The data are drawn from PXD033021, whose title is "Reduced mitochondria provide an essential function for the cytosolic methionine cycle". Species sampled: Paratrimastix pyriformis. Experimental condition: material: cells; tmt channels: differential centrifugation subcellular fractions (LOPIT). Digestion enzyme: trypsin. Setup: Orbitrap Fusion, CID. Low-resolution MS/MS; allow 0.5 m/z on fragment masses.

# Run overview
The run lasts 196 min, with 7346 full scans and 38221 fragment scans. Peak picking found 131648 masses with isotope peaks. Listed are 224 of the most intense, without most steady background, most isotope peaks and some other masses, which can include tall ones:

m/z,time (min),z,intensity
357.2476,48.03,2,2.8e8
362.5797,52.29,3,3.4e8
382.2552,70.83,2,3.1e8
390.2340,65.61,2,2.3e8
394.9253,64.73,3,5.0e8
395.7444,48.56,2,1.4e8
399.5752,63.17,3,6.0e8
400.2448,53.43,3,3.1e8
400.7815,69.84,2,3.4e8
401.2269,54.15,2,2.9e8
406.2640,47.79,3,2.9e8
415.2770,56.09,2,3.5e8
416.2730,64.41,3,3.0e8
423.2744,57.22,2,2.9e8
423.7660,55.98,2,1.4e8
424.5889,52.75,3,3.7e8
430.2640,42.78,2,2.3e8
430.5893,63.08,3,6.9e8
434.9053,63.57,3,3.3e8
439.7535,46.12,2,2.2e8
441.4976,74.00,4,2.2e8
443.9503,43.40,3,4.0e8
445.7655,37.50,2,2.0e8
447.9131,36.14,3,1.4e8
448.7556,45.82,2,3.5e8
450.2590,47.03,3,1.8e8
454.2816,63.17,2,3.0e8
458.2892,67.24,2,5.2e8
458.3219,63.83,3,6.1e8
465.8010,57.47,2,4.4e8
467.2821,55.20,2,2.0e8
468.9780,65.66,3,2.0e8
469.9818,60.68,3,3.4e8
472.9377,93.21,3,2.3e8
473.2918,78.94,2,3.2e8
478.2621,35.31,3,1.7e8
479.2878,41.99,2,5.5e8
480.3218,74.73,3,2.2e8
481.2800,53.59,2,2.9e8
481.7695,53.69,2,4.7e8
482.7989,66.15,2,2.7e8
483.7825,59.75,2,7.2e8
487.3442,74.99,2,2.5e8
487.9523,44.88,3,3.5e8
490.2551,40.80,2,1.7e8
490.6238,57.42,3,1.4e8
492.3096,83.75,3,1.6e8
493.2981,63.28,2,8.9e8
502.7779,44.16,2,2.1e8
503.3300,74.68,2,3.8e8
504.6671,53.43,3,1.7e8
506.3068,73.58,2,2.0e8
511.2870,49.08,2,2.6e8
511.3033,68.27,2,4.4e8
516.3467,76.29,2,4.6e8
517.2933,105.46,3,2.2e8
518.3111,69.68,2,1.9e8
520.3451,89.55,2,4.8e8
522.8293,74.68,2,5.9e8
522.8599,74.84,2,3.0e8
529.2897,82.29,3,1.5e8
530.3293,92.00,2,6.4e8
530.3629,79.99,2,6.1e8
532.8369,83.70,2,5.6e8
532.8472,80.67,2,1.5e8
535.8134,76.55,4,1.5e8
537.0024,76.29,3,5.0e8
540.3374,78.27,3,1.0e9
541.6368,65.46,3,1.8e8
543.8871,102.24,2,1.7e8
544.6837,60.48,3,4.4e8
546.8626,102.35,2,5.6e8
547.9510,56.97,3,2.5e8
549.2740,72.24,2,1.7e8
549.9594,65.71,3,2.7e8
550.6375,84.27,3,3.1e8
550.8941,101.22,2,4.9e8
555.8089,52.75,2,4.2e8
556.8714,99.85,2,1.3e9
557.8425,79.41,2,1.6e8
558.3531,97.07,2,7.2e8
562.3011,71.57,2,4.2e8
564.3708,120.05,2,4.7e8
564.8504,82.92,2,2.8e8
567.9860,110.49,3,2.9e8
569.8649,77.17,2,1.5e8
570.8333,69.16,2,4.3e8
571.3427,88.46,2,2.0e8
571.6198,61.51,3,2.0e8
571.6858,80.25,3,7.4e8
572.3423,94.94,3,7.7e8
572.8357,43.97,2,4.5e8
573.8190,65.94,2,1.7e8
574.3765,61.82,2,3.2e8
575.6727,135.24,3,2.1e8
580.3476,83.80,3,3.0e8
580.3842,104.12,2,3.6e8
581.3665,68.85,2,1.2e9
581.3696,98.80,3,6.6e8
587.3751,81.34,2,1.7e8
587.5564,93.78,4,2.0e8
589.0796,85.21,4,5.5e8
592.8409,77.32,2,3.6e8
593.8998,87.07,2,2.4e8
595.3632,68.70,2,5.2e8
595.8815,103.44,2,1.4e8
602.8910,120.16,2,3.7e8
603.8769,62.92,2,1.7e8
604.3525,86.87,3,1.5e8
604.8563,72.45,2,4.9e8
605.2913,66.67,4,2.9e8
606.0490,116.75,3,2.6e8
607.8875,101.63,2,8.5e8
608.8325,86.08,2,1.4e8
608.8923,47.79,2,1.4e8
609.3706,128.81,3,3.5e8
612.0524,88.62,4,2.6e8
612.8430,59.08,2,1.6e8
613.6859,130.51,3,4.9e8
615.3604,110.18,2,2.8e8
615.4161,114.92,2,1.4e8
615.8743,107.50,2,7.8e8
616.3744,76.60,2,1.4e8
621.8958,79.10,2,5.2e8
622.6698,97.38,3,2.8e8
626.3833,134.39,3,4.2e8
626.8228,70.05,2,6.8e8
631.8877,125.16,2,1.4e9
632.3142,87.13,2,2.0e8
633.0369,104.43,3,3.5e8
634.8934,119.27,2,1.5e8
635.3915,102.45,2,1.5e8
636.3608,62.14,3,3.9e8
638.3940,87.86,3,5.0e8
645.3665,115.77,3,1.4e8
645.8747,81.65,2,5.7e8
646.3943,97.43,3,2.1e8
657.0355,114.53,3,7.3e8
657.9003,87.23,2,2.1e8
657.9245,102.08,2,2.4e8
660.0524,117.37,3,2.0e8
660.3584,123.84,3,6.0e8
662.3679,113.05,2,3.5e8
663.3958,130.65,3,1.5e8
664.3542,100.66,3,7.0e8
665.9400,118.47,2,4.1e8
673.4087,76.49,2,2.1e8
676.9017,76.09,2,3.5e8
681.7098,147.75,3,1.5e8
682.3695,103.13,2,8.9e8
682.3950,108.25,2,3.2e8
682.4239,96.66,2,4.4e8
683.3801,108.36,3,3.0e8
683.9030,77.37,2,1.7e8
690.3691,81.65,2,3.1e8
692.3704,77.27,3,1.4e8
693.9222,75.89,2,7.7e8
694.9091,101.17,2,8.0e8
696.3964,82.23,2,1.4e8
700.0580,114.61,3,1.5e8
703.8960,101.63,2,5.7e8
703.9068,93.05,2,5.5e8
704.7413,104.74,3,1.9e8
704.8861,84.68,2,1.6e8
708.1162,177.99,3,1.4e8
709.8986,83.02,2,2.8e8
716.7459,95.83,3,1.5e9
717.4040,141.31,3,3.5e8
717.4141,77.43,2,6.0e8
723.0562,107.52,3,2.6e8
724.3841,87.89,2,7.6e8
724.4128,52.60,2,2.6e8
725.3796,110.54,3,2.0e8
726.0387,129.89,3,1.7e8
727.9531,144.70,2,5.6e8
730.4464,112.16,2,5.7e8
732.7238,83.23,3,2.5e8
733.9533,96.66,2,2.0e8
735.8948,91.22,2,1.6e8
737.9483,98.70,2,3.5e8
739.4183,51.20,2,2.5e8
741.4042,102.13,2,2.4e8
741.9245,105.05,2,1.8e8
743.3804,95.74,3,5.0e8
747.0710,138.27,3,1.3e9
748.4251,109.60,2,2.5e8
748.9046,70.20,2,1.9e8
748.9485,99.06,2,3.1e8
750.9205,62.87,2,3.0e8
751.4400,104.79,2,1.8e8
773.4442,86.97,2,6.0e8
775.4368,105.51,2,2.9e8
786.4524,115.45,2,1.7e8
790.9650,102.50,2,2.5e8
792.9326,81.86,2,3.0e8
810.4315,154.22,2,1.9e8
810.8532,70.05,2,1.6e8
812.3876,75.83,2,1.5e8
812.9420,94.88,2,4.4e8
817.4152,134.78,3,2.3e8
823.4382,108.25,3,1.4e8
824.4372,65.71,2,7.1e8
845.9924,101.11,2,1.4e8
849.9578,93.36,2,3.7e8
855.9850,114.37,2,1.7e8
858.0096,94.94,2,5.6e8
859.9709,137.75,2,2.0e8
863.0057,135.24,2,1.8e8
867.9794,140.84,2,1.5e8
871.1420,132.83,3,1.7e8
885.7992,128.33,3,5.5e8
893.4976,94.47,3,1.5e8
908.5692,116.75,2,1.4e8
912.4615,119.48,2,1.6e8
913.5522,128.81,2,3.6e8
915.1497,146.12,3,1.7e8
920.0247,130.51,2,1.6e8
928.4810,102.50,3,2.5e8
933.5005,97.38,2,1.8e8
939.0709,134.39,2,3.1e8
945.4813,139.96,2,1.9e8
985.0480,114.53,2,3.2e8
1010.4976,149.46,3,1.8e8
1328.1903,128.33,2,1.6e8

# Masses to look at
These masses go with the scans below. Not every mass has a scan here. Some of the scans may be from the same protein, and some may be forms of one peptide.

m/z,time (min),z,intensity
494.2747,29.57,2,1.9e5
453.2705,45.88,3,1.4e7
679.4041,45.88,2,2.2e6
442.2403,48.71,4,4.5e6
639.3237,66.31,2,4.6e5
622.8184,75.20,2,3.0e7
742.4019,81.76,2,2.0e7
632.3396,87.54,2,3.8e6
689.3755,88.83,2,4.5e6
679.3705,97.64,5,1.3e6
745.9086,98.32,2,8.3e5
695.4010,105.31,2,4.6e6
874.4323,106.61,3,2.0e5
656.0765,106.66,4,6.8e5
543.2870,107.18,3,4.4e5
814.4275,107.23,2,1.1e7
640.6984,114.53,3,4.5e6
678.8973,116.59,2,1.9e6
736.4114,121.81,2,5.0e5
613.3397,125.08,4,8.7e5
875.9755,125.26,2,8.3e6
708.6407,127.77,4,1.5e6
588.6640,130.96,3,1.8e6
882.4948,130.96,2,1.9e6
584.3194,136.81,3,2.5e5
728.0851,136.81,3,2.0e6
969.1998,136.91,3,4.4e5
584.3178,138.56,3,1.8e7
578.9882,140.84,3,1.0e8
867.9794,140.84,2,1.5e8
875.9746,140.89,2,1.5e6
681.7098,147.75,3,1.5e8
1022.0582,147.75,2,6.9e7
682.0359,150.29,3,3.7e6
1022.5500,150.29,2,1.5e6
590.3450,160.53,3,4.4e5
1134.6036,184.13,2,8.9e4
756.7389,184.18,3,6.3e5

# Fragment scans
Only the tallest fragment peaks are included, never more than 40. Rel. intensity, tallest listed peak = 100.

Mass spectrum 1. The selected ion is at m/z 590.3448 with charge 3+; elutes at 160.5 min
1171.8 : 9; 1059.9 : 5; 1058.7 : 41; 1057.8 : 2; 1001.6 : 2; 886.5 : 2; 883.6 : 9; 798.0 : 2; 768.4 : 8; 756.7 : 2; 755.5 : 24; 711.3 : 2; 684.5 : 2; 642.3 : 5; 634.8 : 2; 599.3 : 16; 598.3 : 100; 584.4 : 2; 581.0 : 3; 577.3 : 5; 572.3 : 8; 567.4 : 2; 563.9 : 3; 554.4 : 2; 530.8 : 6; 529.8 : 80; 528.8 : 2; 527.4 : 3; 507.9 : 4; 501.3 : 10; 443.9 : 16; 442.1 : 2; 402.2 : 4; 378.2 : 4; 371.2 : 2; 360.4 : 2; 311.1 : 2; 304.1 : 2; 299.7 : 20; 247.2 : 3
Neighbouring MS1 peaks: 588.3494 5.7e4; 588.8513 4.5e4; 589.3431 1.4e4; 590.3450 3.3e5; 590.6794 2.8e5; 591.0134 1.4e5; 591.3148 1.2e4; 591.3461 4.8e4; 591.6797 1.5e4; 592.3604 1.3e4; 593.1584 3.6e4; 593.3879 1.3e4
Marked peaks: y5++ = 299.7, y3 = 402.2, b6++ = 443.9, y4 = 501.3, y9++ = 507.9, b3 = 527.4, b8++ = 529.8, b9-H2O++ = 577.3, precursor-H2O+++ = 584.4, y5 = 598.3, y5 isotope = 599.3, b10++ = 634.8, b4 = 642.3, b5 = 755.5, y7 = 768.4, y8 = 883.6, b6 = 886.5, b7 = 1001.6, b8 = 1058.7, b8 isotope = 1059.9, b9 = 1171.8
Top candidate: [TMT6plex]-ALLDIMDGLPVNIR (50%) / [TMT6plex]-AILDIMDGLPVNIR (50%)
Protein: Pyruvate, phosphate dikinase (PPDK, A0SNX6)

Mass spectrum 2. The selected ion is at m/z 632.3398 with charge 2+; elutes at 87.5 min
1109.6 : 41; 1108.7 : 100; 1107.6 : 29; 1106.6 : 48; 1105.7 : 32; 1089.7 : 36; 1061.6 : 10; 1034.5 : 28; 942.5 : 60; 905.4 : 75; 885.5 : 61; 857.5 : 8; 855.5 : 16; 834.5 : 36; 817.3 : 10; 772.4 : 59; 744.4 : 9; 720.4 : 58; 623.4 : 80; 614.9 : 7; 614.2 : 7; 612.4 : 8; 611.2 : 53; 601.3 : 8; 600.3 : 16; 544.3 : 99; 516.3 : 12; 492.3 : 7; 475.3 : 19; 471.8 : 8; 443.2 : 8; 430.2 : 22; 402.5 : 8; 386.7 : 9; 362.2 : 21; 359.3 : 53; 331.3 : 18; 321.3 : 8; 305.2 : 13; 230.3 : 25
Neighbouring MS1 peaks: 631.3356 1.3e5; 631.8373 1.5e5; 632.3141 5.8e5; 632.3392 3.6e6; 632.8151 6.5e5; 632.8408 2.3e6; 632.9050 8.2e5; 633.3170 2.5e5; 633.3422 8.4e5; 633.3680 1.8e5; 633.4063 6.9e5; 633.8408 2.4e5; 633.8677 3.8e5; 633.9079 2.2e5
Marked peaks: y2-NH3 = 305.2, a1 = 331.3, b1 = 359.3, y3-NH3 = 362.2, b2 = 430.2, y4-NH3 = 475.3, y4 = 492.3, a3 = 516.3, b3 = 544.3, y6 = 720.4, b5 = 772.4, y7 = 834.5, a6 = 857.5, b6 = 885.5, y8 = 905.4, b7 = 942.5, a8 = 1061.6, b8 = 1089.7
Top candidate: [TMT6plex]-EANPMLGFR (99%)
Protein: Pyruvate, phosphate dikinase (PPDK, A0SNX6)

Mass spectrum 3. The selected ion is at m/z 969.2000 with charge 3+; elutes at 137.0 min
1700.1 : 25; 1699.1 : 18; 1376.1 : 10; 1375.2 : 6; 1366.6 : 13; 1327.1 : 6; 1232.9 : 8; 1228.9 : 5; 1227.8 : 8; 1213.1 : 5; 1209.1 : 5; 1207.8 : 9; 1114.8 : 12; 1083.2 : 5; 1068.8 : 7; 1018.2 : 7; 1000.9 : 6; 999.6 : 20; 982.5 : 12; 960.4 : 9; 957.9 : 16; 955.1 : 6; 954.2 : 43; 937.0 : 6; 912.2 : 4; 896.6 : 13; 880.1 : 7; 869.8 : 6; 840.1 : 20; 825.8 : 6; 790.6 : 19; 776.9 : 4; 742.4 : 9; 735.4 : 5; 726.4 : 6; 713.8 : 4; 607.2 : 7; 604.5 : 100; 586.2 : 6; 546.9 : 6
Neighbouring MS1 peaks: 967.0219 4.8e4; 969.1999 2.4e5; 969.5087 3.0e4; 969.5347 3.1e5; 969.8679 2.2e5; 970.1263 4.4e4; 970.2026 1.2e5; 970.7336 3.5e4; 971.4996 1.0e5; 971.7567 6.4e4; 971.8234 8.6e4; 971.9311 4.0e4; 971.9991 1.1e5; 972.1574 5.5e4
Marked peaks: b5++ = 546.9, b6++ = 604.5, b4 = 735.4, y7 = 742.4, b9++ = 790.6, b10++ = 840.1, b11++ = 896.6, b12++ = 954.2, y9-NH3 = 982.5, y9 = 999.6, b13++ = 1018.2, y10 = 1114.8, b6 = 1207.8, y11 = 1227.8, y11 isotope = 1228.9, y12 = 1327.1, b20++ = 1366.6, y15 = 1699.1
Top candidate: [TMT6plex]-NVYEK[TMT6plex]DPFQVLDQEGVGQLIR (99%)
Protein: Pyruvate, phosphate dikinase (PPDK, A0SNX6)

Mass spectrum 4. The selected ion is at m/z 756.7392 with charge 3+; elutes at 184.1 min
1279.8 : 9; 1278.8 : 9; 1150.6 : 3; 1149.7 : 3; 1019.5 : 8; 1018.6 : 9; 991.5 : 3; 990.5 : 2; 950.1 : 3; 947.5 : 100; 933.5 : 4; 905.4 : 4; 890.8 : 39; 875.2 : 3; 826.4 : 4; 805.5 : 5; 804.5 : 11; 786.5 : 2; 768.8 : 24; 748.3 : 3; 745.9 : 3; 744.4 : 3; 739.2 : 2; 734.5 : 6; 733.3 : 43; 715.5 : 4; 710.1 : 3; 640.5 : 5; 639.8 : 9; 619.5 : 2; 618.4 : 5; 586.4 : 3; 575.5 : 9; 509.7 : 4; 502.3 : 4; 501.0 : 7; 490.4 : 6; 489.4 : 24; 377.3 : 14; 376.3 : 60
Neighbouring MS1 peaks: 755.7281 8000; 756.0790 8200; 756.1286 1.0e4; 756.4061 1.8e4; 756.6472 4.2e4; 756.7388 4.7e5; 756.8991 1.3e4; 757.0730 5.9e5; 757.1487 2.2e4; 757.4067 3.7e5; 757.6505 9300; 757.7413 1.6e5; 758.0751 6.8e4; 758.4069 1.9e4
Marked peaks: y1 = 376.3, y1 isotope = 377.3, y2 = 489.4, y2 isotope = 490.4, b8++ = 509.7, b9++ = 575.5, b4 = 586.4, y3 = 618.4, y3 isotope = 619.5, b10++ = 639.8, y11++ or b12++ = 768.8, y5 or b6 = 804.5, b14++ = 890.8, b7 = 905.4, b15++ = 947.5, y6 = 990.5, b8 = 1018.6, b9 = 1149.7, b10 = 1278.8, b10 isotope = 1279.8
Top candidate: [TMT6plex]-VEGAFATIMEWAN[Deamidated]EIK[TMT6plex] (95%)
Protein: Pyruvate, phosphate dikinase (PPDK, A0SNX6)

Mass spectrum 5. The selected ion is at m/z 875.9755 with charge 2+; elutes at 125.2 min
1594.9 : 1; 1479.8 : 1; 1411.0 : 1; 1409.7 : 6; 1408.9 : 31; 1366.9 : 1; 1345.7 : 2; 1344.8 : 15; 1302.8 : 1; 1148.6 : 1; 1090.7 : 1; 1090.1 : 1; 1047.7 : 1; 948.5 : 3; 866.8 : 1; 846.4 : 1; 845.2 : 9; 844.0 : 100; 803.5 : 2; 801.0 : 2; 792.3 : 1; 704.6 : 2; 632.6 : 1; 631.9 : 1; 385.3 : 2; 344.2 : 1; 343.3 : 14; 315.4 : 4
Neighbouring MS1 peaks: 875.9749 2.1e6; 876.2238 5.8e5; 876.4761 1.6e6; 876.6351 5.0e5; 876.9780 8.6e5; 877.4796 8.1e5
Marked peaks: a1 = 315.4, b1 = 343.3, y8 = 948.5, b8 = 1090.7, b10 = 1366.9, y12 = 1408.9, y12 isotope = 1409.7, b11 = 1479.8
Top candidate: [TMT6plex]-IPYTVGVMM[Oxidation]ELPR (85%) / [TMT6plex]-IPYTVGVM[Oxidation]MELPR (15%)
Protein: Pyruvate, phosphate dikinase (PPDK, A0SNX6)

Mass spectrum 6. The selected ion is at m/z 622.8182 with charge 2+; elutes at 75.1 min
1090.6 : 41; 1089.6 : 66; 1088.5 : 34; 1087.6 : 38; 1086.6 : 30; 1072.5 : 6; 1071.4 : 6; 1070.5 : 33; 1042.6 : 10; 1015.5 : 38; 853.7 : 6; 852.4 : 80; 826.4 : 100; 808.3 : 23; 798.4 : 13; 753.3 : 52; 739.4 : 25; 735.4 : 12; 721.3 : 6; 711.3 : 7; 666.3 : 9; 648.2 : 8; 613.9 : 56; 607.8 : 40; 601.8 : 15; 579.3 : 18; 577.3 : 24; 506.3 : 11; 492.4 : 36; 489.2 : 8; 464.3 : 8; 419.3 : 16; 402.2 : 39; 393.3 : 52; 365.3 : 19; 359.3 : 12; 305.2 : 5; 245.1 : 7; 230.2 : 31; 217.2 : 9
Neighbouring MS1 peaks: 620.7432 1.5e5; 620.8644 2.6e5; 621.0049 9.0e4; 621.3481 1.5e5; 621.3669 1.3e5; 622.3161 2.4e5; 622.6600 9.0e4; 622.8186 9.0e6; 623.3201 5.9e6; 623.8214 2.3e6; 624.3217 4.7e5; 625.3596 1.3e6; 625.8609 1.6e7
Marked peaks: y2-NH3 = 305.2, a1 = 365.3, b1 = 393.3, y3-NH3 = 402.2, y3 = 419.3, a2 = 464.3, y4-NH3 = 489.2, b2 = 492.4, y4 = 506.3, b3 = 579.3, precursor-H2O++ = 613.9, y5-H2O = 648.2, y5 = 666.3, a4 = 711.3, b4-H2O = 721.3, y6-H2O = 735.4, b4 = 739.4, y6 = 753.3, a5 = 798.4, b5-H2O = 808.3, b5 = 826.4, y7 = 852.4, a7 = 1042.6, b7 = 1070.5, b7 isotope = 1071.4
Top candidate: [TMT6plex]-YVSC[Carbamidomethyl]SPFR (99%)
Protein: Pyruvate, phosphate dikinase (PPDK, A0SNX6)

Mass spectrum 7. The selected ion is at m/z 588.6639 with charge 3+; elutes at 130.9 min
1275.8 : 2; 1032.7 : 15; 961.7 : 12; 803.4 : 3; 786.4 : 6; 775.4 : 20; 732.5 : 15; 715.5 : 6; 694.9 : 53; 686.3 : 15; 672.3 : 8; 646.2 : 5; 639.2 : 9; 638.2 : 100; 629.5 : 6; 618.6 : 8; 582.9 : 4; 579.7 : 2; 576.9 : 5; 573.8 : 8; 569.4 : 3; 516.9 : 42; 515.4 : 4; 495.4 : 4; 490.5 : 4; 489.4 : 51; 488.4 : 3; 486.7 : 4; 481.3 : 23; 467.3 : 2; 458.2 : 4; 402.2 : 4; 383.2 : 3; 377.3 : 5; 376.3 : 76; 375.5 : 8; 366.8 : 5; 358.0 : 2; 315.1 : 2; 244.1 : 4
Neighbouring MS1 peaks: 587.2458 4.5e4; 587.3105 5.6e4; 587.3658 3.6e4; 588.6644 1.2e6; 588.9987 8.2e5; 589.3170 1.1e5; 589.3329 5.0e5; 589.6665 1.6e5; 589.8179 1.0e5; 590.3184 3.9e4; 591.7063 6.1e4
Relative to scan 4, the neutral mass is about 504.23 Da lighter. The peaks in common include scan 4's y1, y2 and y3. Moved by the same mass, divided by the ion's charge: scan 4's b14++ to 638.2 (b9++ here), b15++ to 694.9 (b10++ here).
Marked peaks: y4++ = 366.8, y1 = 376.3, y1 isotope = 377.3, b6++ = 481.3, y2 = 489.4, y2 isotope = 490.5, y6++ = 495.4, b3 = 515.4, b7++ = 516.9, b8++ = 573.8, precursor-H2O+++ = 582.9, y3 = 618.6, b9++ = 638.2, b10-H2O++ or b10-NH3++ = 686.3, b10++ = 694.9, y4-NH3 = 715.5, y4 = 732.5, b5 = 775.4, y5 = 803.4, b6 = 961.7, b7 = 1032.7
Top candidate: [TMT6plex]-ATIMEWANEIK[TMT6plex] (99%)
Protein: Pyruvate, phosphate dikinase (PPDK, A0SNX6)

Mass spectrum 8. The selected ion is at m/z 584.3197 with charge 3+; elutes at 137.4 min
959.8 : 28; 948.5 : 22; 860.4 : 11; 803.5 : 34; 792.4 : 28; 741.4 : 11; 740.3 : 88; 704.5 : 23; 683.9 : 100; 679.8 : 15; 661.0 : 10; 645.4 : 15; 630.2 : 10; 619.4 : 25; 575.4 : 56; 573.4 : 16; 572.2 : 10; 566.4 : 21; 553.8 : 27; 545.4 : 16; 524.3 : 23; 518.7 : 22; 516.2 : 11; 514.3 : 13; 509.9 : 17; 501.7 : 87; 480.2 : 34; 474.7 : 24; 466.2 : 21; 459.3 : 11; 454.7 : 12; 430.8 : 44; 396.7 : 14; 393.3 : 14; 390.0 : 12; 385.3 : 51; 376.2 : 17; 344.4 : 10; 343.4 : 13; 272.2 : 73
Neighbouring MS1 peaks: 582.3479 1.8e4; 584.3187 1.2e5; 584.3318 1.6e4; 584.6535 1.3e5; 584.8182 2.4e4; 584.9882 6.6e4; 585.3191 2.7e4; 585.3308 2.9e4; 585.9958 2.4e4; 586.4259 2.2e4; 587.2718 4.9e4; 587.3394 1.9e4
Marked peaks: y2 = 272.2, b1 = 343.4, y3 = 385.3, y6++ = 396.7, b6++ = 430.8, y8++ = 474.7, b7++ = 480.2, y4 = 514.3, y9++ = 524.3, b8++ = 553.8, a3 = 575.4, b9++ = 619.4, y5 = 645.4, b10++ = 683.9, b4 = 704.5, b11++ = 740.3, y6 = 792.4, b5 = 803.5, b6 = 860.4, y8 = 948.5
Top candidate: [TMT6plex]-IPYTVGVM[Oxidation]MELPR (90%) / [TMT6plex]-IPYTVGVMM[Oxidation]ELPR (5%)
Protein: Pyruvate, phosphate dikinase (PPDK, A0SNX6)

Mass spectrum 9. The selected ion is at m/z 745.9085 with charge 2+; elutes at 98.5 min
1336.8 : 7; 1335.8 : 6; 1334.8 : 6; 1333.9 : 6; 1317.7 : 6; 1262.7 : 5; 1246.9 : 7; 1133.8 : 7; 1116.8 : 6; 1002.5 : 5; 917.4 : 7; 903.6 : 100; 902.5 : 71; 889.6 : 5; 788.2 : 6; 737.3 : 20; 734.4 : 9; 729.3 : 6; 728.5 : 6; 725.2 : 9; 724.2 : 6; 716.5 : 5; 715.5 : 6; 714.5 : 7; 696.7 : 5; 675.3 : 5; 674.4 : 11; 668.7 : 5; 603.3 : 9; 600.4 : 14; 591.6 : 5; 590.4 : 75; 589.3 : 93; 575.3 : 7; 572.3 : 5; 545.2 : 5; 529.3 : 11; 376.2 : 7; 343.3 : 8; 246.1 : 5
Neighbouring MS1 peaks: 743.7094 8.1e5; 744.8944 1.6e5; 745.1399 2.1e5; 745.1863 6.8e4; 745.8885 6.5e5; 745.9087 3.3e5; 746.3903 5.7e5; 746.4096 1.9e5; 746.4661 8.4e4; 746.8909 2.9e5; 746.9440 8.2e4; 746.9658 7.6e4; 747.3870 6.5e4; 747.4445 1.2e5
Marked peaks: y2 = 246.1, b3 = 603.3, b8 = 1116.8
Top candidate: [TMT6plex]-EMIIAETVEAR (90%)
Protein: Pyruvate, phosphate dikinase (PPDK, A0SNX6)

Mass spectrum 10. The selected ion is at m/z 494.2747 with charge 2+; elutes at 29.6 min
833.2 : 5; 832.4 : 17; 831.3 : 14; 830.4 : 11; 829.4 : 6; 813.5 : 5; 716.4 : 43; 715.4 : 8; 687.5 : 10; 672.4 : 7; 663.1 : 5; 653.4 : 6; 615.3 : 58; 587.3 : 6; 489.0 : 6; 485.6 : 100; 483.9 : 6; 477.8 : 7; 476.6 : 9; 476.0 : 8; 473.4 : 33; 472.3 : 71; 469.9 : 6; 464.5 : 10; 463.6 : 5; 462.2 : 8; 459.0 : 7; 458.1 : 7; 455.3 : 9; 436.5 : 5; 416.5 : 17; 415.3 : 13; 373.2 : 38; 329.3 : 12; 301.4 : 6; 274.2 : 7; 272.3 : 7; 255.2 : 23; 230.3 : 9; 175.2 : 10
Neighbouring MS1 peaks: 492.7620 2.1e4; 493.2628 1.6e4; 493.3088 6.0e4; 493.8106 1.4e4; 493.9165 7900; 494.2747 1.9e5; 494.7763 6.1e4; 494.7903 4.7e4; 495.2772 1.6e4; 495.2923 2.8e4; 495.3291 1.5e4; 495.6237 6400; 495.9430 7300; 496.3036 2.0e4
Marked peaks: y1 = 175.2, y2-NH3 = 255.2, y2 = 272.3, y3 = 373.2, b2 = 415.3, precursor-H2O++ = 485.6, b4 = 615.3, y6 = 687.5, b5 = 716.4, b6 = 813.5
Top candidate: [TMT6plex]-ANAETPR (70%)
Protein: Pyruvate, phosphate dikinase (PPDK, A0SNX6), if the peptide is right

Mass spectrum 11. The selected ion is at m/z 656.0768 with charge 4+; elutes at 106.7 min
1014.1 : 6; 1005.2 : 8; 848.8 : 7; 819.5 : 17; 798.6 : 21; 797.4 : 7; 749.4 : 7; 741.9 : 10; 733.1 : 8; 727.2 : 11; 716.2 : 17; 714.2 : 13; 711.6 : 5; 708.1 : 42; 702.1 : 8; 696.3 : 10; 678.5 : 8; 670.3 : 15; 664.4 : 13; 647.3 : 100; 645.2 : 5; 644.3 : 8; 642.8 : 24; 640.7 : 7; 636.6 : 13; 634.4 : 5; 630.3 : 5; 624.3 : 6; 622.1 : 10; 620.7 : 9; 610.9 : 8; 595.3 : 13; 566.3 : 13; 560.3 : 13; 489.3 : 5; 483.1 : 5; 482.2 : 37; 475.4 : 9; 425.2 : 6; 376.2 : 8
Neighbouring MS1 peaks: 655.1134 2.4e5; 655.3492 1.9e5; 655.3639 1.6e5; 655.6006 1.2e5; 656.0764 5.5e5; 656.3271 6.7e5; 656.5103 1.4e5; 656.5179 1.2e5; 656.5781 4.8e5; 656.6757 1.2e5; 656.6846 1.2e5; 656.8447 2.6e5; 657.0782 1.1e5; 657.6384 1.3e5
Marked peaks: y3 = 425.2, y4 = 482.2, y4 isotope = 483.1, y5 = 595.3, y6 = 696.3, b4 = 714.2, b11++ = 741.9, y7 = 797.4, b12++ = 798.6, b13++ = 848.8, b16-H2O++ = 1005.2, b16++ = 1014.1
Top candidate: [TMT6plex]-HAEFFSFGTNDLTQTTLGYSR (90%)
Protein: Pyruvate, phosphate dikinase (PPDK, A0SNX6)

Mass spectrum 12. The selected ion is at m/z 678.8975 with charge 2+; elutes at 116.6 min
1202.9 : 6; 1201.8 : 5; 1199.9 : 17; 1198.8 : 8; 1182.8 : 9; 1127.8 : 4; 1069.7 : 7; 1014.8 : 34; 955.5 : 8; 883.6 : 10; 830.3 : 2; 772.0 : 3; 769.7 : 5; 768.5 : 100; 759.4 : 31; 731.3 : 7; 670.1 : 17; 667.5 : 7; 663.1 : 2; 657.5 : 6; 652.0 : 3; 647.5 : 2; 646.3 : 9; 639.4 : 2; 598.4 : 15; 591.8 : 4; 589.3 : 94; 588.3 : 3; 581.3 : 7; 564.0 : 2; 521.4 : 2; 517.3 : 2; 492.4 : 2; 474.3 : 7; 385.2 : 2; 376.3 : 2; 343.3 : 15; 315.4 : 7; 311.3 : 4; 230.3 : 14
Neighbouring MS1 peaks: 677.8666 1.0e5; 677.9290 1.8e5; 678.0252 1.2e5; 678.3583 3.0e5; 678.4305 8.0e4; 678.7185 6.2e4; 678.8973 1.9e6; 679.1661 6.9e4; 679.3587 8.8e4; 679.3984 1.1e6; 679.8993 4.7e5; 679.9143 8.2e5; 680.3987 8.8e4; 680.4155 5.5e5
Marked peaks: a1 = 315.4, b1 = 343.3, b2 = 474.3, y5-NH3 = 581.3, b3 = 589.3, y5 = 598.4, b4 = 646.3, precursor-H2O++ = 670.1, b5 = 759.4, y7 = 768.5, y7 isotope = 769.7, y8 = 883.6, b7 = 955.5, y9 = 1014.8, b8 = 1069.7, b9 = 1182.8
Top candidate: [TMT6plex]-IMDGLPVNIR (99%)
Protein: Pyruvate, phosphate dikinase (PPDK, A0SNX6)

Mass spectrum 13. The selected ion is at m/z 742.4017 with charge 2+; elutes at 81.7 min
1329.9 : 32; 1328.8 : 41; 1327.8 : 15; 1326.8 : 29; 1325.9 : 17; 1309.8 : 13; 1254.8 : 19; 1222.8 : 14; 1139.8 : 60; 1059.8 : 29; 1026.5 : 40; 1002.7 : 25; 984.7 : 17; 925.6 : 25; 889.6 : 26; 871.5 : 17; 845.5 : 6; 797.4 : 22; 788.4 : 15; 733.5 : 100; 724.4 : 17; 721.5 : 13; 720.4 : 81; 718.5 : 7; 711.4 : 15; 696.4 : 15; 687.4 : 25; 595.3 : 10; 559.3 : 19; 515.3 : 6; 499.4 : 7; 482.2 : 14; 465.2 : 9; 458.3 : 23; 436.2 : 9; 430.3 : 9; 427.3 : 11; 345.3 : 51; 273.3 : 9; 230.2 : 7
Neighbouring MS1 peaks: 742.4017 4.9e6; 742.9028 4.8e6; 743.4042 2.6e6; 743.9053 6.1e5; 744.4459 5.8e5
Relative to scan 11, this peptide measures about 1137.49 Da lighter. The peaks in common include scan 11's y4, y5, y6 and y7.
Marked peaks: b1 = 345.3, a2 = 430.3, b2 = 458.3, y4-NH3 = 465.2, y4 = 482.2, b3 = 559.3, y5 = 595.3, b4 = 687.4, y6 = 696.4, precursor-H2O++ = 733.5, b5 = 788.4, y7 = 797.4, b6-H2O = 871.5, b6 = 889.6, y8 = 925.6, b7-H2O = 984.7, b7 = 1002.7, y9 = 1026.5, b8 = 1059.8, y10 = 1139.8, b9 = 1222.8, b10 = 1309.8
Top candidate: [TMT6plex]-DLTQTTLGYSR (99%)
Protein: Pyruvate, phosphate dikinase (PPDK, A0SNX6)

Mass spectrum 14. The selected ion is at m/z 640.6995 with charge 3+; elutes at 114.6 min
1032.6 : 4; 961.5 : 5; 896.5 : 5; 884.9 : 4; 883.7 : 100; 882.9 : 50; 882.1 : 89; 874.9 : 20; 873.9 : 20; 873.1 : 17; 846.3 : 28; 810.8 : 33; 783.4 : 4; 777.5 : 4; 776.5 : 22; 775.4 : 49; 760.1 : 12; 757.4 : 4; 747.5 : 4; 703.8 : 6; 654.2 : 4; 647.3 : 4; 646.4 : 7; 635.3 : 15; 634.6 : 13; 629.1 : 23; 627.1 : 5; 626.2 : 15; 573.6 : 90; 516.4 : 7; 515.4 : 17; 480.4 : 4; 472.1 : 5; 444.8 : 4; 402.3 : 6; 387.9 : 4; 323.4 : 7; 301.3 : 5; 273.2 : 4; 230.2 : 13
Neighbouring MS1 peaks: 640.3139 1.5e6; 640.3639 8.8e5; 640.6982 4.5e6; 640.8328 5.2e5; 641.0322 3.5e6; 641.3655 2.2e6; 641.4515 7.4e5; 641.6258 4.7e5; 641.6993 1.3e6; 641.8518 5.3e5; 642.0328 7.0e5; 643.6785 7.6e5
Relative to scan 7, this peptide measures about 156.11 Da heavier. Recurring here: scan 7's b3, b5, b6 and b7. Moved by the same mass, divided by the ion's charge: that scan's y4++ to 444.8 (y5++ here), y6++ to 573.6 (y7++ here).
Marked peaks: a1 = 273.2, b1 = 301.3, y3++ = 323.4, y4++ = 387.9, b2 = 402.3, y5++ = 444.8, y6++ = 480.4, b3 = 515.4, b3 isotope = 516.4, y7++ = 573.6, precursor-H2O+++ = 634.6, b4 = 646.4, b4 isotope = 647.3, a5 = 747.5, y10++ = 760.1, b5 = 775.4, b5 isotope = 776.5, y11++ = 810.8, b11++ = 873.9, b6 = 961.5, b7 = 1032.6
Top candidate: [TMT6plex]-ATIMEWANEIK[TMT6plex]R (99%)
Protein: Pyruvate, phosphate dikinase (PPDK, A0SNX6)

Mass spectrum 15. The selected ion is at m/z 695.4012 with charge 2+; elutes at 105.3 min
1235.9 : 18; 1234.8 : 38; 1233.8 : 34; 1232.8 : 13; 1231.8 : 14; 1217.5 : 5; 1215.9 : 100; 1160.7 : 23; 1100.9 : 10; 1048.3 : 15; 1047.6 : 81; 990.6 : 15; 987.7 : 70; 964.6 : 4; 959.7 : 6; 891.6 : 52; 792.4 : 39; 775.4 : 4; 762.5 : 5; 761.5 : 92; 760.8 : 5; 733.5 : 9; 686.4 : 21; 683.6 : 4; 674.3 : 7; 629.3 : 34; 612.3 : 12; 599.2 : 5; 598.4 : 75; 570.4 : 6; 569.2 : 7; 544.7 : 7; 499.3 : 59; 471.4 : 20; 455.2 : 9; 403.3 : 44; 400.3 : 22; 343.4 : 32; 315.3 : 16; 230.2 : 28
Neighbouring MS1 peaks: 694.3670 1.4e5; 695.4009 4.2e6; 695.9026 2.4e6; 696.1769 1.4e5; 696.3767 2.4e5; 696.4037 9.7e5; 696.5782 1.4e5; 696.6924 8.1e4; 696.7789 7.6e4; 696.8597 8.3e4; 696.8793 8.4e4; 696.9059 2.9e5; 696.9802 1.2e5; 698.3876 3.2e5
Marked peaks: a1 = 315.3, b1 = 343.4, b2 = 400.3, y3 = 403.3, a3 = 471.4, b3 = 499.3, b4 = 598.4, b4 isotope = 599.2, y5-NH3 = 612.3, y5 = 629.3, precursor-H2O++ = 686.4, a5 = 733.5, b5 = 761.5, b5 isotope = 762.5, y6-NH3 = 775.4, y6 = 792.4, y7 = 891.6, a7 = 959.7, b7 = 987.7, y8 = 990.6, y9 = 1047.6, b8 = 1100.9, b9 = 1215.9
Top candidate: [TMT6plex]-LGVVYPEIN[Deamidated]R (99%)
Protein: Pyruvate, phosphate dikinase (PPDK, A0SNX6)

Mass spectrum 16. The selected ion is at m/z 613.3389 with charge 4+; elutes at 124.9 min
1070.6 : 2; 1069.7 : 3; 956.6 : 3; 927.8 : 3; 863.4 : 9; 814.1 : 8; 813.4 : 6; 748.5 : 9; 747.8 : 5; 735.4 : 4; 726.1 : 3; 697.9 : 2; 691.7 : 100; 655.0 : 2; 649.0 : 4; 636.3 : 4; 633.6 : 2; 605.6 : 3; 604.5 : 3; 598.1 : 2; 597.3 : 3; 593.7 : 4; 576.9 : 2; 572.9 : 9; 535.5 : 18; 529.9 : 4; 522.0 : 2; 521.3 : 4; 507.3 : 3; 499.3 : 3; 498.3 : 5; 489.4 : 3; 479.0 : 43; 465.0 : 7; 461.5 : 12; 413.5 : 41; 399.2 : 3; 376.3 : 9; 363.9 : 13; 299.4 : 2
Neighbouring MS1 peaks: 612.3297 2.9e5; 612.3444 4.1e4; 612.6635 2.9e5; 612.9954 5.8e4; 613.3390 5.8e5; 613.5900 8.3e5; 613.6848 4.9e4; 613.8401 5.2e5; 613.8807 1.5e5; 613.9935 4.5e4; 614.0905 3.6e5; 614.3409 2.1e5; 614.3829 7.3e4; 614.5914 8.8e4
Marked peaks: b4++ = 363.9, y1 = 376.3, b5++ = 413.5, y10+++ = 461.5, b6++ = 479.0, y2-H2O = 489.4, b2 = 498.3, y2 = 507.3, b7++ = 535.5, b13+++ = 572.9, b3 = 597.3, b9++ = 633.6, y3 = 636.3, y10++ = 691.7, y4 = 735.4, y12++ = 813.4, y13++ = 863.4, y14++ = 927.8, b6 = 956.6, b7 = 1069.7, b7 isotope = 1070.6
Top candidate: [TMT6plex]-MHVEVMIPVLAHEVEMK[TMT6plex] (99%)
Protein: Pyruvate, phosphate dikinase (PPDK, A0SNX6)

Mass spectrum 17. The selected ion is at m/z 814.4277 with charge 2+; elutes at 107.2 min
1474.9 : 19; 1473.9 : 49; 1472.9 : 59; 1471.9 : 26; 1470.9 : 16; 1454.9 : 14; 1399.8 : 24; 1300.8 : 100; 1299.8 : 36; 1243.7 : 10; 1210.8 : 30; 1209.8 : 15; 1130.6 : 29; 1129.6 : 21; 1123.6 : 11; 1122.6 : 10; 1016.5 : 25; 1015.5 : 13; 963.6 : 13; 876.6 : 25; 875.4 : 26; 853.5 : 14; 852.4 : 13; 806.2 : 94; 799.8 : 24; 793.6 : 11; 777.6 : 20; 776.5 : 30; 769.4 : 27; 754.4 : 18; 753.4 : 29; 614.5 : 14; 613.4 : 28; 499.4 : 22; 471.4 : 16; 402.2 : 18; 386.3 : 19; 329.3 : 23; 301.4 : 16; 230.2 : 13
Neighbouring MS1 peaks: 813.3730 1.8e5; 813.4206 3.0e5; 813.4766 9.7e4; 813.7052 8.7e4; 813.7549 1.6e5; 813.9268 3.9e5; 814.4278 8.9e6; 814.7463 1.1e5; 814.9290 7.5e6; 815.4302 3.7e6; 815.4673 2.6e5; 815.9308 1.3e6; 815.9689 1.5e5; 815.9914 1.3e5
Against scan 6, this peptide measures about 383.22 Da heavier. Recurring here: scan 6's y6 and y7. Shifted by that mass: scan 6's b1 to 776.5 (b5 here), b2 to 875.4 (b6 here), b4 to 1122.6 (b8 here), b5 to 1209.8 (b9 here).
Marked peaks: a1 = 301.4, b1 = 329.3, b2 = 386.3, y3-NH3 = 402.2, a3 = 471.4, b3 = 499.4, b4 = 613.4, b4 isotope = 614.5, y6 = 753.4, y6 isotope = 754.4, b5 = 776.5, y7 = 852.4, b6 = 875.4, y8 = 1015.5, b8 = 1122.6, y9 = 1129.6, b9 = 1209.8, y11 = 1299.8
Top candidate: [TMT6plex]-VGLNYVSC[Carbamidomethyl]SPFR (99%)
Protein: Pyruvate, phosphate dikinase (PPDK, A0SNX6)

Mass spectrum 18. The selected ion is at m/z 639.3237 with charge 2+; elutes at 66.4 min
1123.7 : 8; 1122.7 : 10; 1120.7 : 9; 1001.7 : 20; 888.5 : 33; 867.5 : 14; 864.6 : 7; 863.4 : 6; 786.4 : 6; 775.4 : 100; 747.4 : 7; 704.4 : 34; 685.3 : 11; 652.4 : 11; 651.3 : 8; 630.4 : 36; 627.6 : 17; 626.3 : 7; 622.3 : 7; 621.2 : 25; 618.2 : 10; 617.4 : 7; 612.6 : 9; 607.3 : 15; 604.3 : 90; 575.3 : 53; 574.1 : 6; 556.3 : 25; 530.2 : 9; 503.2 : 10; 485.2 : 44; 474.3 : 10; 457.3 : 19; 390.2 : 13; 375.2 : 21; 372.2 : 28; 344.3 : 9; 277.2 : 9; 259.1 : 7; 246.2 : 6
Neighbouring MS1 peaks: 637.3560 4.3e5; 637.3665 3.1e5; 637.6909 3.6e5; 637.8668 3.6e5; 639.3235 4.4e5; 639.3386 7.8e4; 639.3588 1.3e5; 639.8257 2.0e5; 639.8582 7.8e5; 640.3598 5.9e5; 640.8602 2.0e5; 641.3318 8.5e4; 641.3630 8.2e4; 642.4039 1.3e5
Marked peaks: y2 = 246.2, b2-H2O = 259.1, b2 = 277.2, b3-H2O = 372.2, y3 = 375.2, b3 = 390.2, y4-NH3 = 457.3, y4 = 474.3, b4-H2O = 485.2, b4 = 503.2, b5-H2O = 556.3, y5 = 575.3, precursor-H2O++ = 630.4, b6-H2O = 685.3, y6 = 704.4, y7 = 775.4, b7-H2O = 786.4, y8 = 888.5, y9 = 1001.7
Top candidate: EM[Oxidation]IIAETVEAR (99%)
Protein: Pyruvate, phosphate dikinase (PPDK, A0SNX6)

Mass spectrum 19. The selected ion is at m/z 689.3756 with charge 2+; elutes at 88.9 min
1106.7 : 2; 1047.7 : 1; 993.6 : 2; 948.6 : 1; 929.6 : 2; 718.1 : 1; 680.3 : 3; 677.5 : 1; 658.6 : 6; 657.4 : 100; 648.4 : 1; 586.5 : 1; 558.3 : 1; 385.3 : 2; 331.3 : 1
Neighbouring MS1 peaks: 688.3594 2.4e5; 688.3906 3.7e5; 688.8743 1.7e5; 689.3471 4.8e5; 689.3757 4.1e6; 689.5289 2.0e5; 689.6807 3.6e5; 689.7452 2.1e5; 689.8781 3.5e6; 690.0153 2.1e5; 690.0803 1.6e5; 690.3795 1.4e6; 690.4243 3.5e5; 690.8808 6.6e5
Marked peaks: b1 = 331.3, y3 = 385.3, b4 = 586.5, precursor-H2O++ = 680.3, b7 = 993.6, b8 = 1106.7
Top candidate: [TMT6plex]-TVGVM[Oxidation]MELPR (50%) / [TMT6plex]-TVGVMM[Oxidation]ELPR (40%)
Protein: Pyruvate, phosphate dikinase (PPDK, A0SNX6)

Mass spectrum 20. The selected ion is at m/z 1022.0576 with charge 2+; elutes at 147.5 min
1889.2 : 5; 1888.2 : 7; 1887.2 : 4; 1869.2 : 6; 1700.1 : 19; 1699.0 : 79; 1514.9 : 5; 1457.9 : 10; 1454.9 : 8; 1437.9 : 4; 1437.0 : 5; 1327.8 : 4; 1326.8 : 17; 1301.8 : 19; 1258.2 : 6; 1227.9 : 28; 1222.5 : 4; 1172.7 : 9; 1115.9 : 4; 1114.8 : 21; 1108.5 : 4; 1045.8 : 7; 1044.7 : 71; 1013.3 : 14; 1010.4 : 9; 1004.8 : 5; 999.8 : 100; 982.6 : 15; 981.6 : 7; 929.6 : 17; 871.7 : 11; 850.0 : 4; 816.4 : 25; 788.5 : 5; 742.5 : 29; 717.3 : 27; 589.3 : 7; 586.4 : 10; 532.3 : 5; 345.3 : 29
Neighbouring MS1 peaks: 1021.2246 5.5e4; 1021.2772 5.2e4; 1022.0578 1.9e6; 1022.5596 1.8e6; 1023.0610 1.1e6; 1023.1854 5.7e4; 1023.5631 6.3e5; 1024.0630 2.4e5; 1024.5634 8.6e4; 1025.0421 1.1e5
Against scan 3, the neutral mass is about 862.48 Da lighter. The peaks in common include scan 3's y7, y9, y10, y11, y12 and y15. Moved by the same mass: that scan's b6 to 345.3 (b1 here).
Marked peaks: b1 = 345.3, y5 = 586.4, b3 = 589.3, b4 = 717.3, y7 = 742.5, a5 = 788.5, b5 = 816.4, y15++ = 850.0, y8 = 871.7, b6 = 929.6, y9-H2O = 981.6, y9-NH3 = 982.6, y9 = 999.8, precursor-H2O++ = 1013.3, b7 = 1044.7, b7 isotope = 1045.8, y10 = 1114.8, y10 isotope = 1115.9, b8 = 1172.7, y11 = 1227.9, b9 = 1301.8, y12 = 1326.8, y12 isotope = 1327.8, y13-H2O = 1437.0, y13 = 1454.9, b11 = 1457.9, b12 = 1514.9, y15 = 1699.0, y15 isotope = 1700.1, b15 = 1869.2
Top candidate: [TMT6plex]-DPFQVLDQEGVGQLIR (99%)
Protein: Pyruvate, phosphate dikinase (PPDK, A0SNX6)

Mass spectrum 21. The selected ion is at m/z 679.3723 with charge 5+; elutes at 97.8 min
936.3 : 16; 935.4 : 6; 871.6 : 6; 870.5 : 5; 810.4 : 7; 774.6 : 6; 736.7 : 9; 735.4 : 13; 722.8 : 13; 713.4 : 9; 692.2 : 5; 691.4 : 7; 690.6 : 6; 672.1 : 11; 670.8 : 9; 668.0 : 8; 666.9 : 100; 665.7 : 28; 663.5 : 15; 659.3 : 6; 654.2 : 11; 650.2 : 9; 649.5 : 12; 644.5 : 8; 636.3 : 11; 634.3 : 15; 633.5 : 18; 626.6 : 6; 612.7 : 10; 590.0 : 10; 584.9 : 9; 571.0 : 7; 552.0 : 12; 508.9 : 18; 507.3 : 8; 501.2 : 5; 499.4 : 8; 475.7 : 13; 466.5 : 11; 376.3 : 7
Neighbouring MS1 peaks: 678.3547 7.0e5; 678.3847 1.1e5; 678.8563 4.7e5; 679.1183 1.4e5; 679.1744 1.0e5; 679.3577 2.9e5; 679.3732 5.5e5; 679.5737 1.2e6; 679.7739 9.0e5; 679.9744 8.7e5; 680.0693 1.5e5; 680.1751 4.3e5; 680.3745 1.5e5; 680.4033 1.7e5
Relative to scan 16, the neutral mass is about 942.50 Da heavier. Shared peaks include scan 16's y1, y2, y3, y4 and y10++.
Marked peaks: y1 = 376.3, y6++ = 501.2, y2 = 507.3, b7++ = 571.0, y3 = 636.3, b8++ = 644.5, y10++ = 691.4, y4 = 735.4, y14++ = 935.4
Top candidate: [TMT6plex]-AEK[TMT6plex]PAANM[Oxidation]HVEVM[Oxidation]IPVLAHEVEMK[TMT6plex] (99%)
Protein: Pyruvate, phosphate dikinase (PPDK, A0SNX6)

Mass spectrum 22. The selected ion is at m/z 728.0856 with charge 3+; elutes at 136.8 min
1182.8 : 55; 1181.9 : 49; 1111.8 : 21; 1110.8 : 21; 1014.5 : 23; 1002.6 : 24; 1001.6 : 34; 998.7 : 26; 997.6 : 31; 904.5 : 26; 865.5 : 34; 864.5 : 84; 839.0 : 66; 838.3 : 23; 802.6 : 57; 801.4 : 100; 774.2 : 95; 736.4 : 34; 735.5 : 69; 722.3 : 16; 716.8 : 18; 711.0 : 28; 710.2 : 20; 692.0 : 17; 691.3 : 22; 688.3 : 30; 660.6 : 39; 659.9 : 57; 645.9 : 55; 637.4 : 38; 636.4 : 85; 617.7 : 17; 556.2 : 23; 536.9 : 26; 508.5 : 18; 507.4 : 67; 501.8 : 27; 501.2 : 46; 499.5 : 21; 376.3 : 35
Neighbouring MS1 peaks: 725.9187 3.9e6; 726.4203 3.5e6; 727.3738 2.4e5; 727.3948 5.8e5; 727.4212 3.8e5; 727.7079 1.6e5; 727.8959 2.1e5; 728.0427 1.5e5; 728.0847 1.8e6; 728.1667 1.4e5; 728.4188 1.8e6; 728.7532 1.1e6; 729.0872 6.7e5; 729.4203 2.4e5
Compared with scan 16, the neutral mass is about 268.09 Da lighter. Shared peaks include that scan's y1, y2, y3, y4 and y10++. Moved by the same mass, divided by the ion's charge: that scan's b6 to 688.3 (b4 here), b7 to 801.4 (b5 here), b9++ to 499.5 (b7++ here).
Marked peaks: y1 = 376.3, b7++ = 499.5, y2 = 507.4, y2 isotope = 508.5, y7++ = 536.9, b8++ = 556.2, y3 = 636.4, y3 isotope = 637.4, b10++ = 659.9, b4 = 688.3, y10++ = 691.3, precursor-H2O+++ = 722.3, y4 = 735.5, y4 isotope = 736.4, b12++ = 774.2, b5 = 801.4, b5 isotope = 802.6, y5 = 864.5, y5 isotope = 865.5, b14++ = 904.5, b7 = 997.6, y6 = 1001.6, y6 isotope = 1002.6, b8 = 1110.8, b9 = 1181.9
Top candidate: [TMT6plex]-VEVMIPVLAHEVEMK[TMT6plex] (99%)
Protein: Pyruvate, phosphate dikinase (PPDK, A0SNX6)

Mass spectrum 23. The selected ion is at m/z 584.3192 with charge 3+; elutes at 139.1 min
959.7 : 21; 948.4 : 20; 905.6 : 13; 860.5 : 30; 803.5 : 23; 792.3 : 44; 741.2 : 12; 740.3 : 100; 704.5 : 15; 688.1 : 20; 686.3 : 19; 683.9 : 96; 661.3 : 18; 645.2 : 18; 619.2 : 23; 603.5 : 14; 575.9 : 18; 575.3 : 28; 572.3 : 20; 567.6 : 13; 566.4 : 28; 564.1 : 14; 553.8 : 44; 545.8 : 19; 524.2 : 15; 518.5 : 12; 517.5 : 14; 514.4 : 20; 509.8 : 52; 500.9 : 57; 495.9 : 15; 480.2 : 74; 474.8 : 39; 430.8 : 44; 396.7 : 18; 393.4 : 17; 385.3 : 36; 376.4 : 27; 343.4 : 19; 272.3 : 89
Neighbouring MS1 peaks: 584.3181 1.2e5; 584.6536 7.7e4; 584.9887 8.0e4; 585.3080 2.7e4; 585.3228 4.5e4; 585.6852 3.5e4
The same precursor as scan 8, but 2 min later. The peaks in common include scan 8's y3, y4, y5, y6, y6++, y8, y8++ and y9++.
Marked peaks: y2 = 272.3, b1 = 343.4, y3 = 385.3, y6++ = 396.7, b6++ = 430.8, y8++ = 474.8, b7++ = 480.2, y4 = 514.4, y9++ = 524.2, b8++ = 553.8, b3 = 603.5, b9++ = 619.2, y5 = 645.2, b10++ = 683.9, b4-H2O = 686.3, b4 = 704.5, b11++ = 740.3, y6 = 792.3, b5 = 803.5, b6 = 860.5, y8 = 948.4, b7 = 959.7
Top candidate: [TMT6plex]-IPYTVGVM[Oxidation]MELPR (50%) / [TMT6plex]-IPYTVGVMM[Oxidation]ELPR (45%)
Protein: Pyruvate, phosphate dikinase (PPDK, A0SNX6)

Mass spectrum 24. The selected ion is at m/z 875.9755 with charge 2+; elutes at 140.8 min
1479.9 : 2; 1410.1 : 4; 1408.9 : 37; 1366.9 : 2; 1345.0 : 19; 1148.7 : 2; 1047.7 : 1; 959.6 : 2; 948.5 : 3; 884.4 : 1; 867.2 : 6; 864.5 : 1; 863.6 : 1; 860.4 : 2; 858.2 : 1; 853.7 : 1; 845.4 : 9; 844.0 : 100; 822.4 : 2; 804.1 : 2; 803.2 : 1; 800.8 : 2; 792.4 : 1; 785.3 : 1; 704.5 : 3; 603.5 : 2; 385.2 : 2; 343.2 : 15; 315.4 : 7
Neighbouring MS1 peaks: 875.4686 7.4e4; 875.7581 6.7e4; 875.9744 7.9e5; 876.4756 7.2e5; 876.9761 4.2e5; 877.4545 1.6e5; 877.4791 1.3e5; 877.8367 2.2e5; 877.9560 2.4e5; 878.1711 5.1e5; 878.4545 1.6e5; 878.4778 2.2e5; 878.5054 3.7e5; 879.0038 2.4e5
The same precursor as scan 5, but 16 min later. A modification may sit on another residue here, which would move the fragments between the two sites. Shared peaks include scan 5's b1, b11, y8 and y12.
Marked peaks: a1 = 315.4, b1 = 343.2, b4 = 704.5, precursor-H2O++ = 867.2, y8 = 948.5, b7 = 959.6, y12 = 1408.9, y12 isotope = 1410.1, b11 = 1479.9
Top candidate: [TMT6plex]-IPYTVGVM[Oxidation]MELPR (50%) / [TMT6plex]-IPYTVGVMM[Oxidation]ELPR (50%)
Protein: Pyruvate, phosphate dikinase (PPDK, A0SNX6)

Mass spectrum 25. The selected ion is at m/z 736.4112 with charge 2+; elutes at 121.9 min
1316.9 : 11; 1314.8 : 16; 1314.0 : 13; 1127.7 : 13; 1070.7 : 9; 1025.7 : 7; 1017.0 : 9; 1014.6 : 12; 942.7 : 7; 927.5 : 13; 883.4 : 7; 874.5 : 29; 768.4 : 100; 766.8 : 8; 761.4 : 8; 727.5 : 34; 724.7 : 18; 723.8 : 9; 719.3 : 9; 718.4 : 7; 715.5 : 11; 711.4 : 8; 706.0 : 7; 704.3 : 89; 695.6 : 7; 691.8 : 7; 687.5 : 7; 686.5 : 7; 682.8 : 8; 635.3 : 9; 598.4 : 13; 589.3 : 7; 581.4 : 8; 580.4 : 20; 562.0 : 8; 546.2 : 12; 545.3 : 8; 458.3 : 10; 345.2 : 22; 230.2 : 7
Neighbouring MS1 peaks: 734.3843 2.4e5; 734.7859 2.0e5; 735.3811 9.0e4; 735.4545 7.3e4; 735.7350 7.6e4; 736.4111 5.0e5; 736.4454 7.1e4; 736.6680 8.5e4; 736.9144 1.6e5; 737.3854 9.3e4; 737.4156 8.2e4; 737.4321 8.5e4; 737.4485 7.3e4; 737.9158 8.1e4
Compared with scan 12, the neutral mass is about 115.03 Da heavier. The peaks in common include scan 12's y5, y7, y8 and y9. Shifted by that mass: scan 12's b1 to 458.3 (b2 here), b2 to 589.3 (b3 here), b3 to 704.3 (b4 here), b4 to 761.4 (b5 here), b5 to 874.5 (b6 here).
Marked peaks: b1 = 345.2, b2 = 458.3, y5-H2O = 580.4, b3 = 589.3, y5 = 598.4, b4-H2O = 686.5, b4 = 704.3, y6 = 711.4, precursor-H2O++ = 727.5, b5 = 761.4, y7 = 768.4, b6 = 874.5, y8 = 883.4, y9 = 1014.6, b8 = 1070.7, y10 = 1127.7
Top candidate: [TMT6plex]-DIMDGLPVNIR (99%)
Protein: Pyruvate, phosphate dikinase (PPDK, A0SNX6)

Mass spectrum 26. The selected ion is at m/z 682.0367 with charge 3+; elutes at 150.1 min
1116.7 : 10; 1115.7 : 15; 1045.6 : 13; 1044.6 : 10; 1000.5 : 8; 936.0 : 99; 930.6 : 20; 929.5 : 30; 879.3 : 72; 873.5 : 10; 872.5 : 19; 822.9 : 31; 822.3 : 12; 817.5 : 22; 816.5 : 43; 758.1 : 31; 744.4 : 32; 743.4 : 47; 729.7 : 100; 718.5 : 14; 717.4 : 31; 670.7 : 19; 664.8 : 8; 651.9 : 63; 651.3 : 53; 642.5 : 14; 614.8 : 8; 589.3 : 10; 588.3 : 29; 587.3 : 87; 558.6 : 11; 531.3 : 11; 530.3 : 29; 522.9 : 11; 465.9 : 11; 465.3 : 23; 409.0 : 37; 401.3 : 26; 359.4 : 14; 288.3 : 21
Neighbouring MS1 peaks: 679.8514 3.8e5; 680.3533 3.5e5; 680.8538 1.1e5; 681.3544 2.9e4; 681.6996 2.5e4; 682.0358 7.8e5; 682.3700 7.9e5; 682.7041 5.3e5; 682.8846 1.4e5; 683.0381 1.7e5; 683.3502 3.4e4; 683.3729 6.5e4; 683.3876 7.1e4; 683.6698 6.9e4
Compared with scan 20, this peptide measures about 0.99 Da heavier. Shared peaks include that scan's b4, b5, b6 and b7.
Marked peaks: y2 = 288.3, b4++ = 359.4, y3 = 401.3, b6++ = 465.3, b7++ = 522.9, y4 = 530.3, y4 isotope = 531.3, y10++ = 558.6, y5 = 587.3, y5 isotope = 588.3, y11++ = 614.8, b9-H2O++ = 642.5, b9++ = 651.3, y12++ = 664.8, b4 = 717.4, b4 isotope = 718.5, b11++ = 729.7, y7 = 743.4, b12++ = 758.1, b5 = 816.5, b5 isotope = 817.5, b13++ = 822.3, y8 = 872.5, y8 isotope = 873.5, b14++ = 879.3, b6 = 929.5, b6 isotope = 930.6, b15++ = 936.0, y9 = 1000.5, b7 = 1044.6, y10 = 1115.7, y10 isotope = 1116.7
Top candidate: [TMT6plex]-DPFQVLDQEGVGQ[Deamidated]LIR (98%)
Protein: Pyruvate, phosphate dikinase (PPDK, A0SNX6)

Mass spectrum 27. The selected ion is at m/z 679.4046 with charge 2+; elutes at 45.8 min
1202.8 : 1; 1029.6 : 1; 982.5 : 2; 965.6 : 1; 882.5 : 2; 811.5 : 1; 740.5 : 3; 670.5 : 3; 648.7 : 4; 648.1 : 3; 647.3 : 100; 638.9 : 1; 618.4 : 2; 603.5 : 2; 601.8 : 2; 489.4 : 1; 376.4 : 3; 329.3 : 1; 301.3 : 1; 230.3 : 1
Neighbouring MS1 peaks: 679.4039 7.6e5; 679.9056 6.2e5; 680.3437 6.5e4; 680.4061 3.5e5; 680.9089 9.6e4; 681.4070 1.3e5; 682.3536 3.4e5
Marked peaks: y1 = 376.4, y2 = 489.4, y3 = 603.5, b4 = 618.4, precursor-H2O++ = 670.5, y4 = 740.5, b7-NH3 = 965.6, b7 = 982.5
Top candidate: [TMT6plex]-VM[Oxidation]AAHNIK[TMT6plex] (90%)
Protein: Pyruvate, phosphate dikinase (PPDK, A0SNX6)

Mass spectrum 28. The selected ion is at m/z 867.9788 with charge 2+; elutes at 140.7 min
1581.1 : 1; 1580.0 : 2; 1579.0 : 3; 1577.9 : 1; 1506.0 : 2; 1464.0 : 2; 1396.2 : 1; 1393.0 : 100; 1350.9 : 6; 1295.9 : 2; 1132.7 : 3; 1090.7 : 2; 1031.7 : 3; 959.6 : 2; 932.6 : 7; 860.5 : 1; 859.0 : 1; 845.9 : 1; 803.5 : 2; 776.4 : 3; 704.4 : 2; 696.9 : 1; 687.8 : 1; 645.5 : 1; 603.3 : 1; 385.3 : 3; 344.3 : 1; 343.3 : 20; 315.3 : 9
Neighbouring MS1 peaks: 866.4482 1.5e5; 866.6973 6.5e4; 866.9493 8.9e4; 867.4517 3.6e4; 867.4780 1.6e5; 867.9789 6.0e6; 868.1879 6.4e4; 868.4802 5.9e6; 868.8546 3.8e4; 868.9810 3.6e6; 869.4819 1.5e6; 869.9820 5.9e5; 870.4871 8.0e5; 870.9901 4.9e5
Compared with scan 5, the neutral mass is about 15.99 Da lighter. The peaks in common include that scan's b1 and b8. Shifted by that mass: that scan's b10 to 1350.9, b11 to 1464.0, y8 to 932.6, y12 to 1393.0.
Marked peaks: a1 = 315.3, b1 = 343.3, y3 = 385.3, y5 = 645.5, b4 = 704.4, y6 = 776.4, b5 = 803.5, y8 = 932.6, b7 = 959.6, y9 = 1031.7, b8 = 1090.7, y10 = 1132.7, b10 = 1350.9, y12 = 1393.0, b11 = 1464.0
Top candidate: [TMT6plex]-IPYTVGVMMELPR (99%)
Protein: Pyruvate, phosphate dikinase (PPDK, A0SNX6)

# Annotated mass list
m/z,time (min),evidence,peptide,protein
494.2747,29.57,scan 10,[TMT6plex]-ANAETPR (uncertain),"PPDK, if the peptide is right"
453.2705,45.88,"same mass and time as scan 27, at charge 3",[TMT6plex]-VM[Oxidation]AAHNIK[TMT6plex],PPDK
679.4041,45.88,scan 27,[TMT6plex]-VM[Oxidation]AAHNIK[TMT6plex],PPDK
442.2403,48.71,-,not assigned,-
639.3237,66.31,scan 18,EM[Oxidation]IIAETVEAR,PPDK
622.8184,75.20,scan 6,[TMT6plex]-YVSC[Carbamidomethyl]SPFR,PPDK
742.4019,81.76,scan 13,[TMT6plex]-DLTQTTLGYSR,PPDK
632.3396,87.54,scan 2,[TMT6plex]-EANPMLGFR,PPDK
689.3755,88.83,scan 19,[TMT6plex]-TVGVM[Oxidation]MELPR (site uncertain),PPDK
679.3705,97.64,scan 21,[TMT6plex]-AEK[TMT6plex]PAANM[Oxidation]HVEVM[Oxidation]IPVLAHEVEMK[TMT6plex],PPDK
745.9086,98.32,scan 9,[TMT6plex]-EMIIAETVEAR,PPDK
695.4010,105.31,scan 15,[TMT6plex]-LGVVYPEIN[Deamidated]R,PPDK
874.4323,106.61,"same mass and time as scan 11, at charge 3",[TMT6plex]-HAEFFSFGTNDLTQTTLGYSR,PPDK
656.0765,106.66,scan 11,[TMT6plex]-HAEFFSFGTNDLTQTTLGYSR,PPDK
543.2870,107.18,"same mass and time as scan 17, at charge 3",[TMT6plex]-VGLNYVSC[Carbamidomethyl]SPFR,PPDK
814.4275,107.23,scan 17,[TMT6plex]-VGLNYVSC[Carbamidomethyl]SPFR,PPDK
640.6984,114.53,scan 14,[TMT6plex]-ATIMEWANEIK[TMT6plex]R,PPDK
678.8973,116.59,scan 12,[TMT6plex]-IMDGLPVNIR,PPDK
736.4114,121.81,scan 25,[TMT6plex]-DIMDGLPVNIR,PPDK
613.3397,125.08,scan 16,[TMT6plex]-MHVEVMIPVLAHEVEMK[TMT6plex],PPDK
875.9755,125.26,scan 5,[TMT6plex]-IPYTVGVMM[Oxidation]ELPR (site uncertain),PPDK
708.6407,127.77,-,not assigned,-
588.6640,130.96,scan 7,[TMT6plex]-ATIMEWANEIK[TMT6plex],PPDK
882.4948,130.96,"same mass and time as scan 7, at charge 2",[TMT6plex]-ATIMEWANEIK[TMT6plex],PPDK
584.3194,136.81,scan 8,[TMT6plex]-IPYTVGVM[Oxidation]MELPR (site uncertain),PPDK
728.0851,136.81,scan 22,[TMT6plex]-VEVMIPVLAHEVEMK[TMT6plex],PPDK
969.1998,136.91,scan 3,[TMT6plex]-NVYEK[TMT6plex]DPFQVLDQEGVGQLIR,PPDK
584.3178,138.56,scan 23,[TMT6plex]-IPYTVGVM[Oxidation]MELPR (site uncertain),PPDK
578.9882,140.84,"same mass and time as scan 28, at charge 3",[TMT6plex]-IPYTVGVMMELPR,PPDK
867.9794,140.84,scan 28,[TMT6plex]-IPYTVGVMMELPR,PPDK
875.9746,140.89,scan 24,[TMT6plex]-IPYTVGVM[Oxidation]MELPR (site uncertain),PPDK
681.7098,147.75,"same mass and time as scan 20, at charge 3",[TMT6plex]-DPFQVLDQEGVGQLIR,PPDK
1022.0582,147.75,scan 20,[TMT6plex]-DPFQVLDQEGVGQLIR,PPDK
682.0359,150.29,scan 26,[TMT6plex]-DPFQVLDQEGVGQ[Deamidated]LIR,PPDK
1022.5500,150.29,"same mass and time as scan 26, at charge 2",[TMT6plex]-DPFQVLDQEGVGQ[Deamidated]LIR,PPDK
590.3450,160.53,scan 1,[TMT6plex]-ALLDIMDGLPVNIR (I or L uncertain),PPDK
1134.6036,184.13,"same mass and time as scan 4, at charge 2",[TMT6plex]-VEGAFATIMEWAN[Deamidated]EIK[TMT6plex],PPDK
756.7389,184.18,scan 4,[TMT6plex]-VEGAFATIMEWAN[Deamidated]EIK[TMT6plex],PPDK

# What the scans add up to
- Scans 1, 2, 3, 4, 5, 6, 7, 8, 9, 11, 12, 13, 14, 15, 16, 17, 18, 19, 20, 21, 22, 23, 24, 25, 26, 27 and 28: 21 peptides of Pyruvate, phosphate dikinase (PPDK, A0SNX6). These scans cover residues 512-528, 572-582, 599-612, 652-660, 664-673, 688-711, 724-744, 755-775, 789-809 and 843-854 of its 878 residues. Scan 10 may belong here too.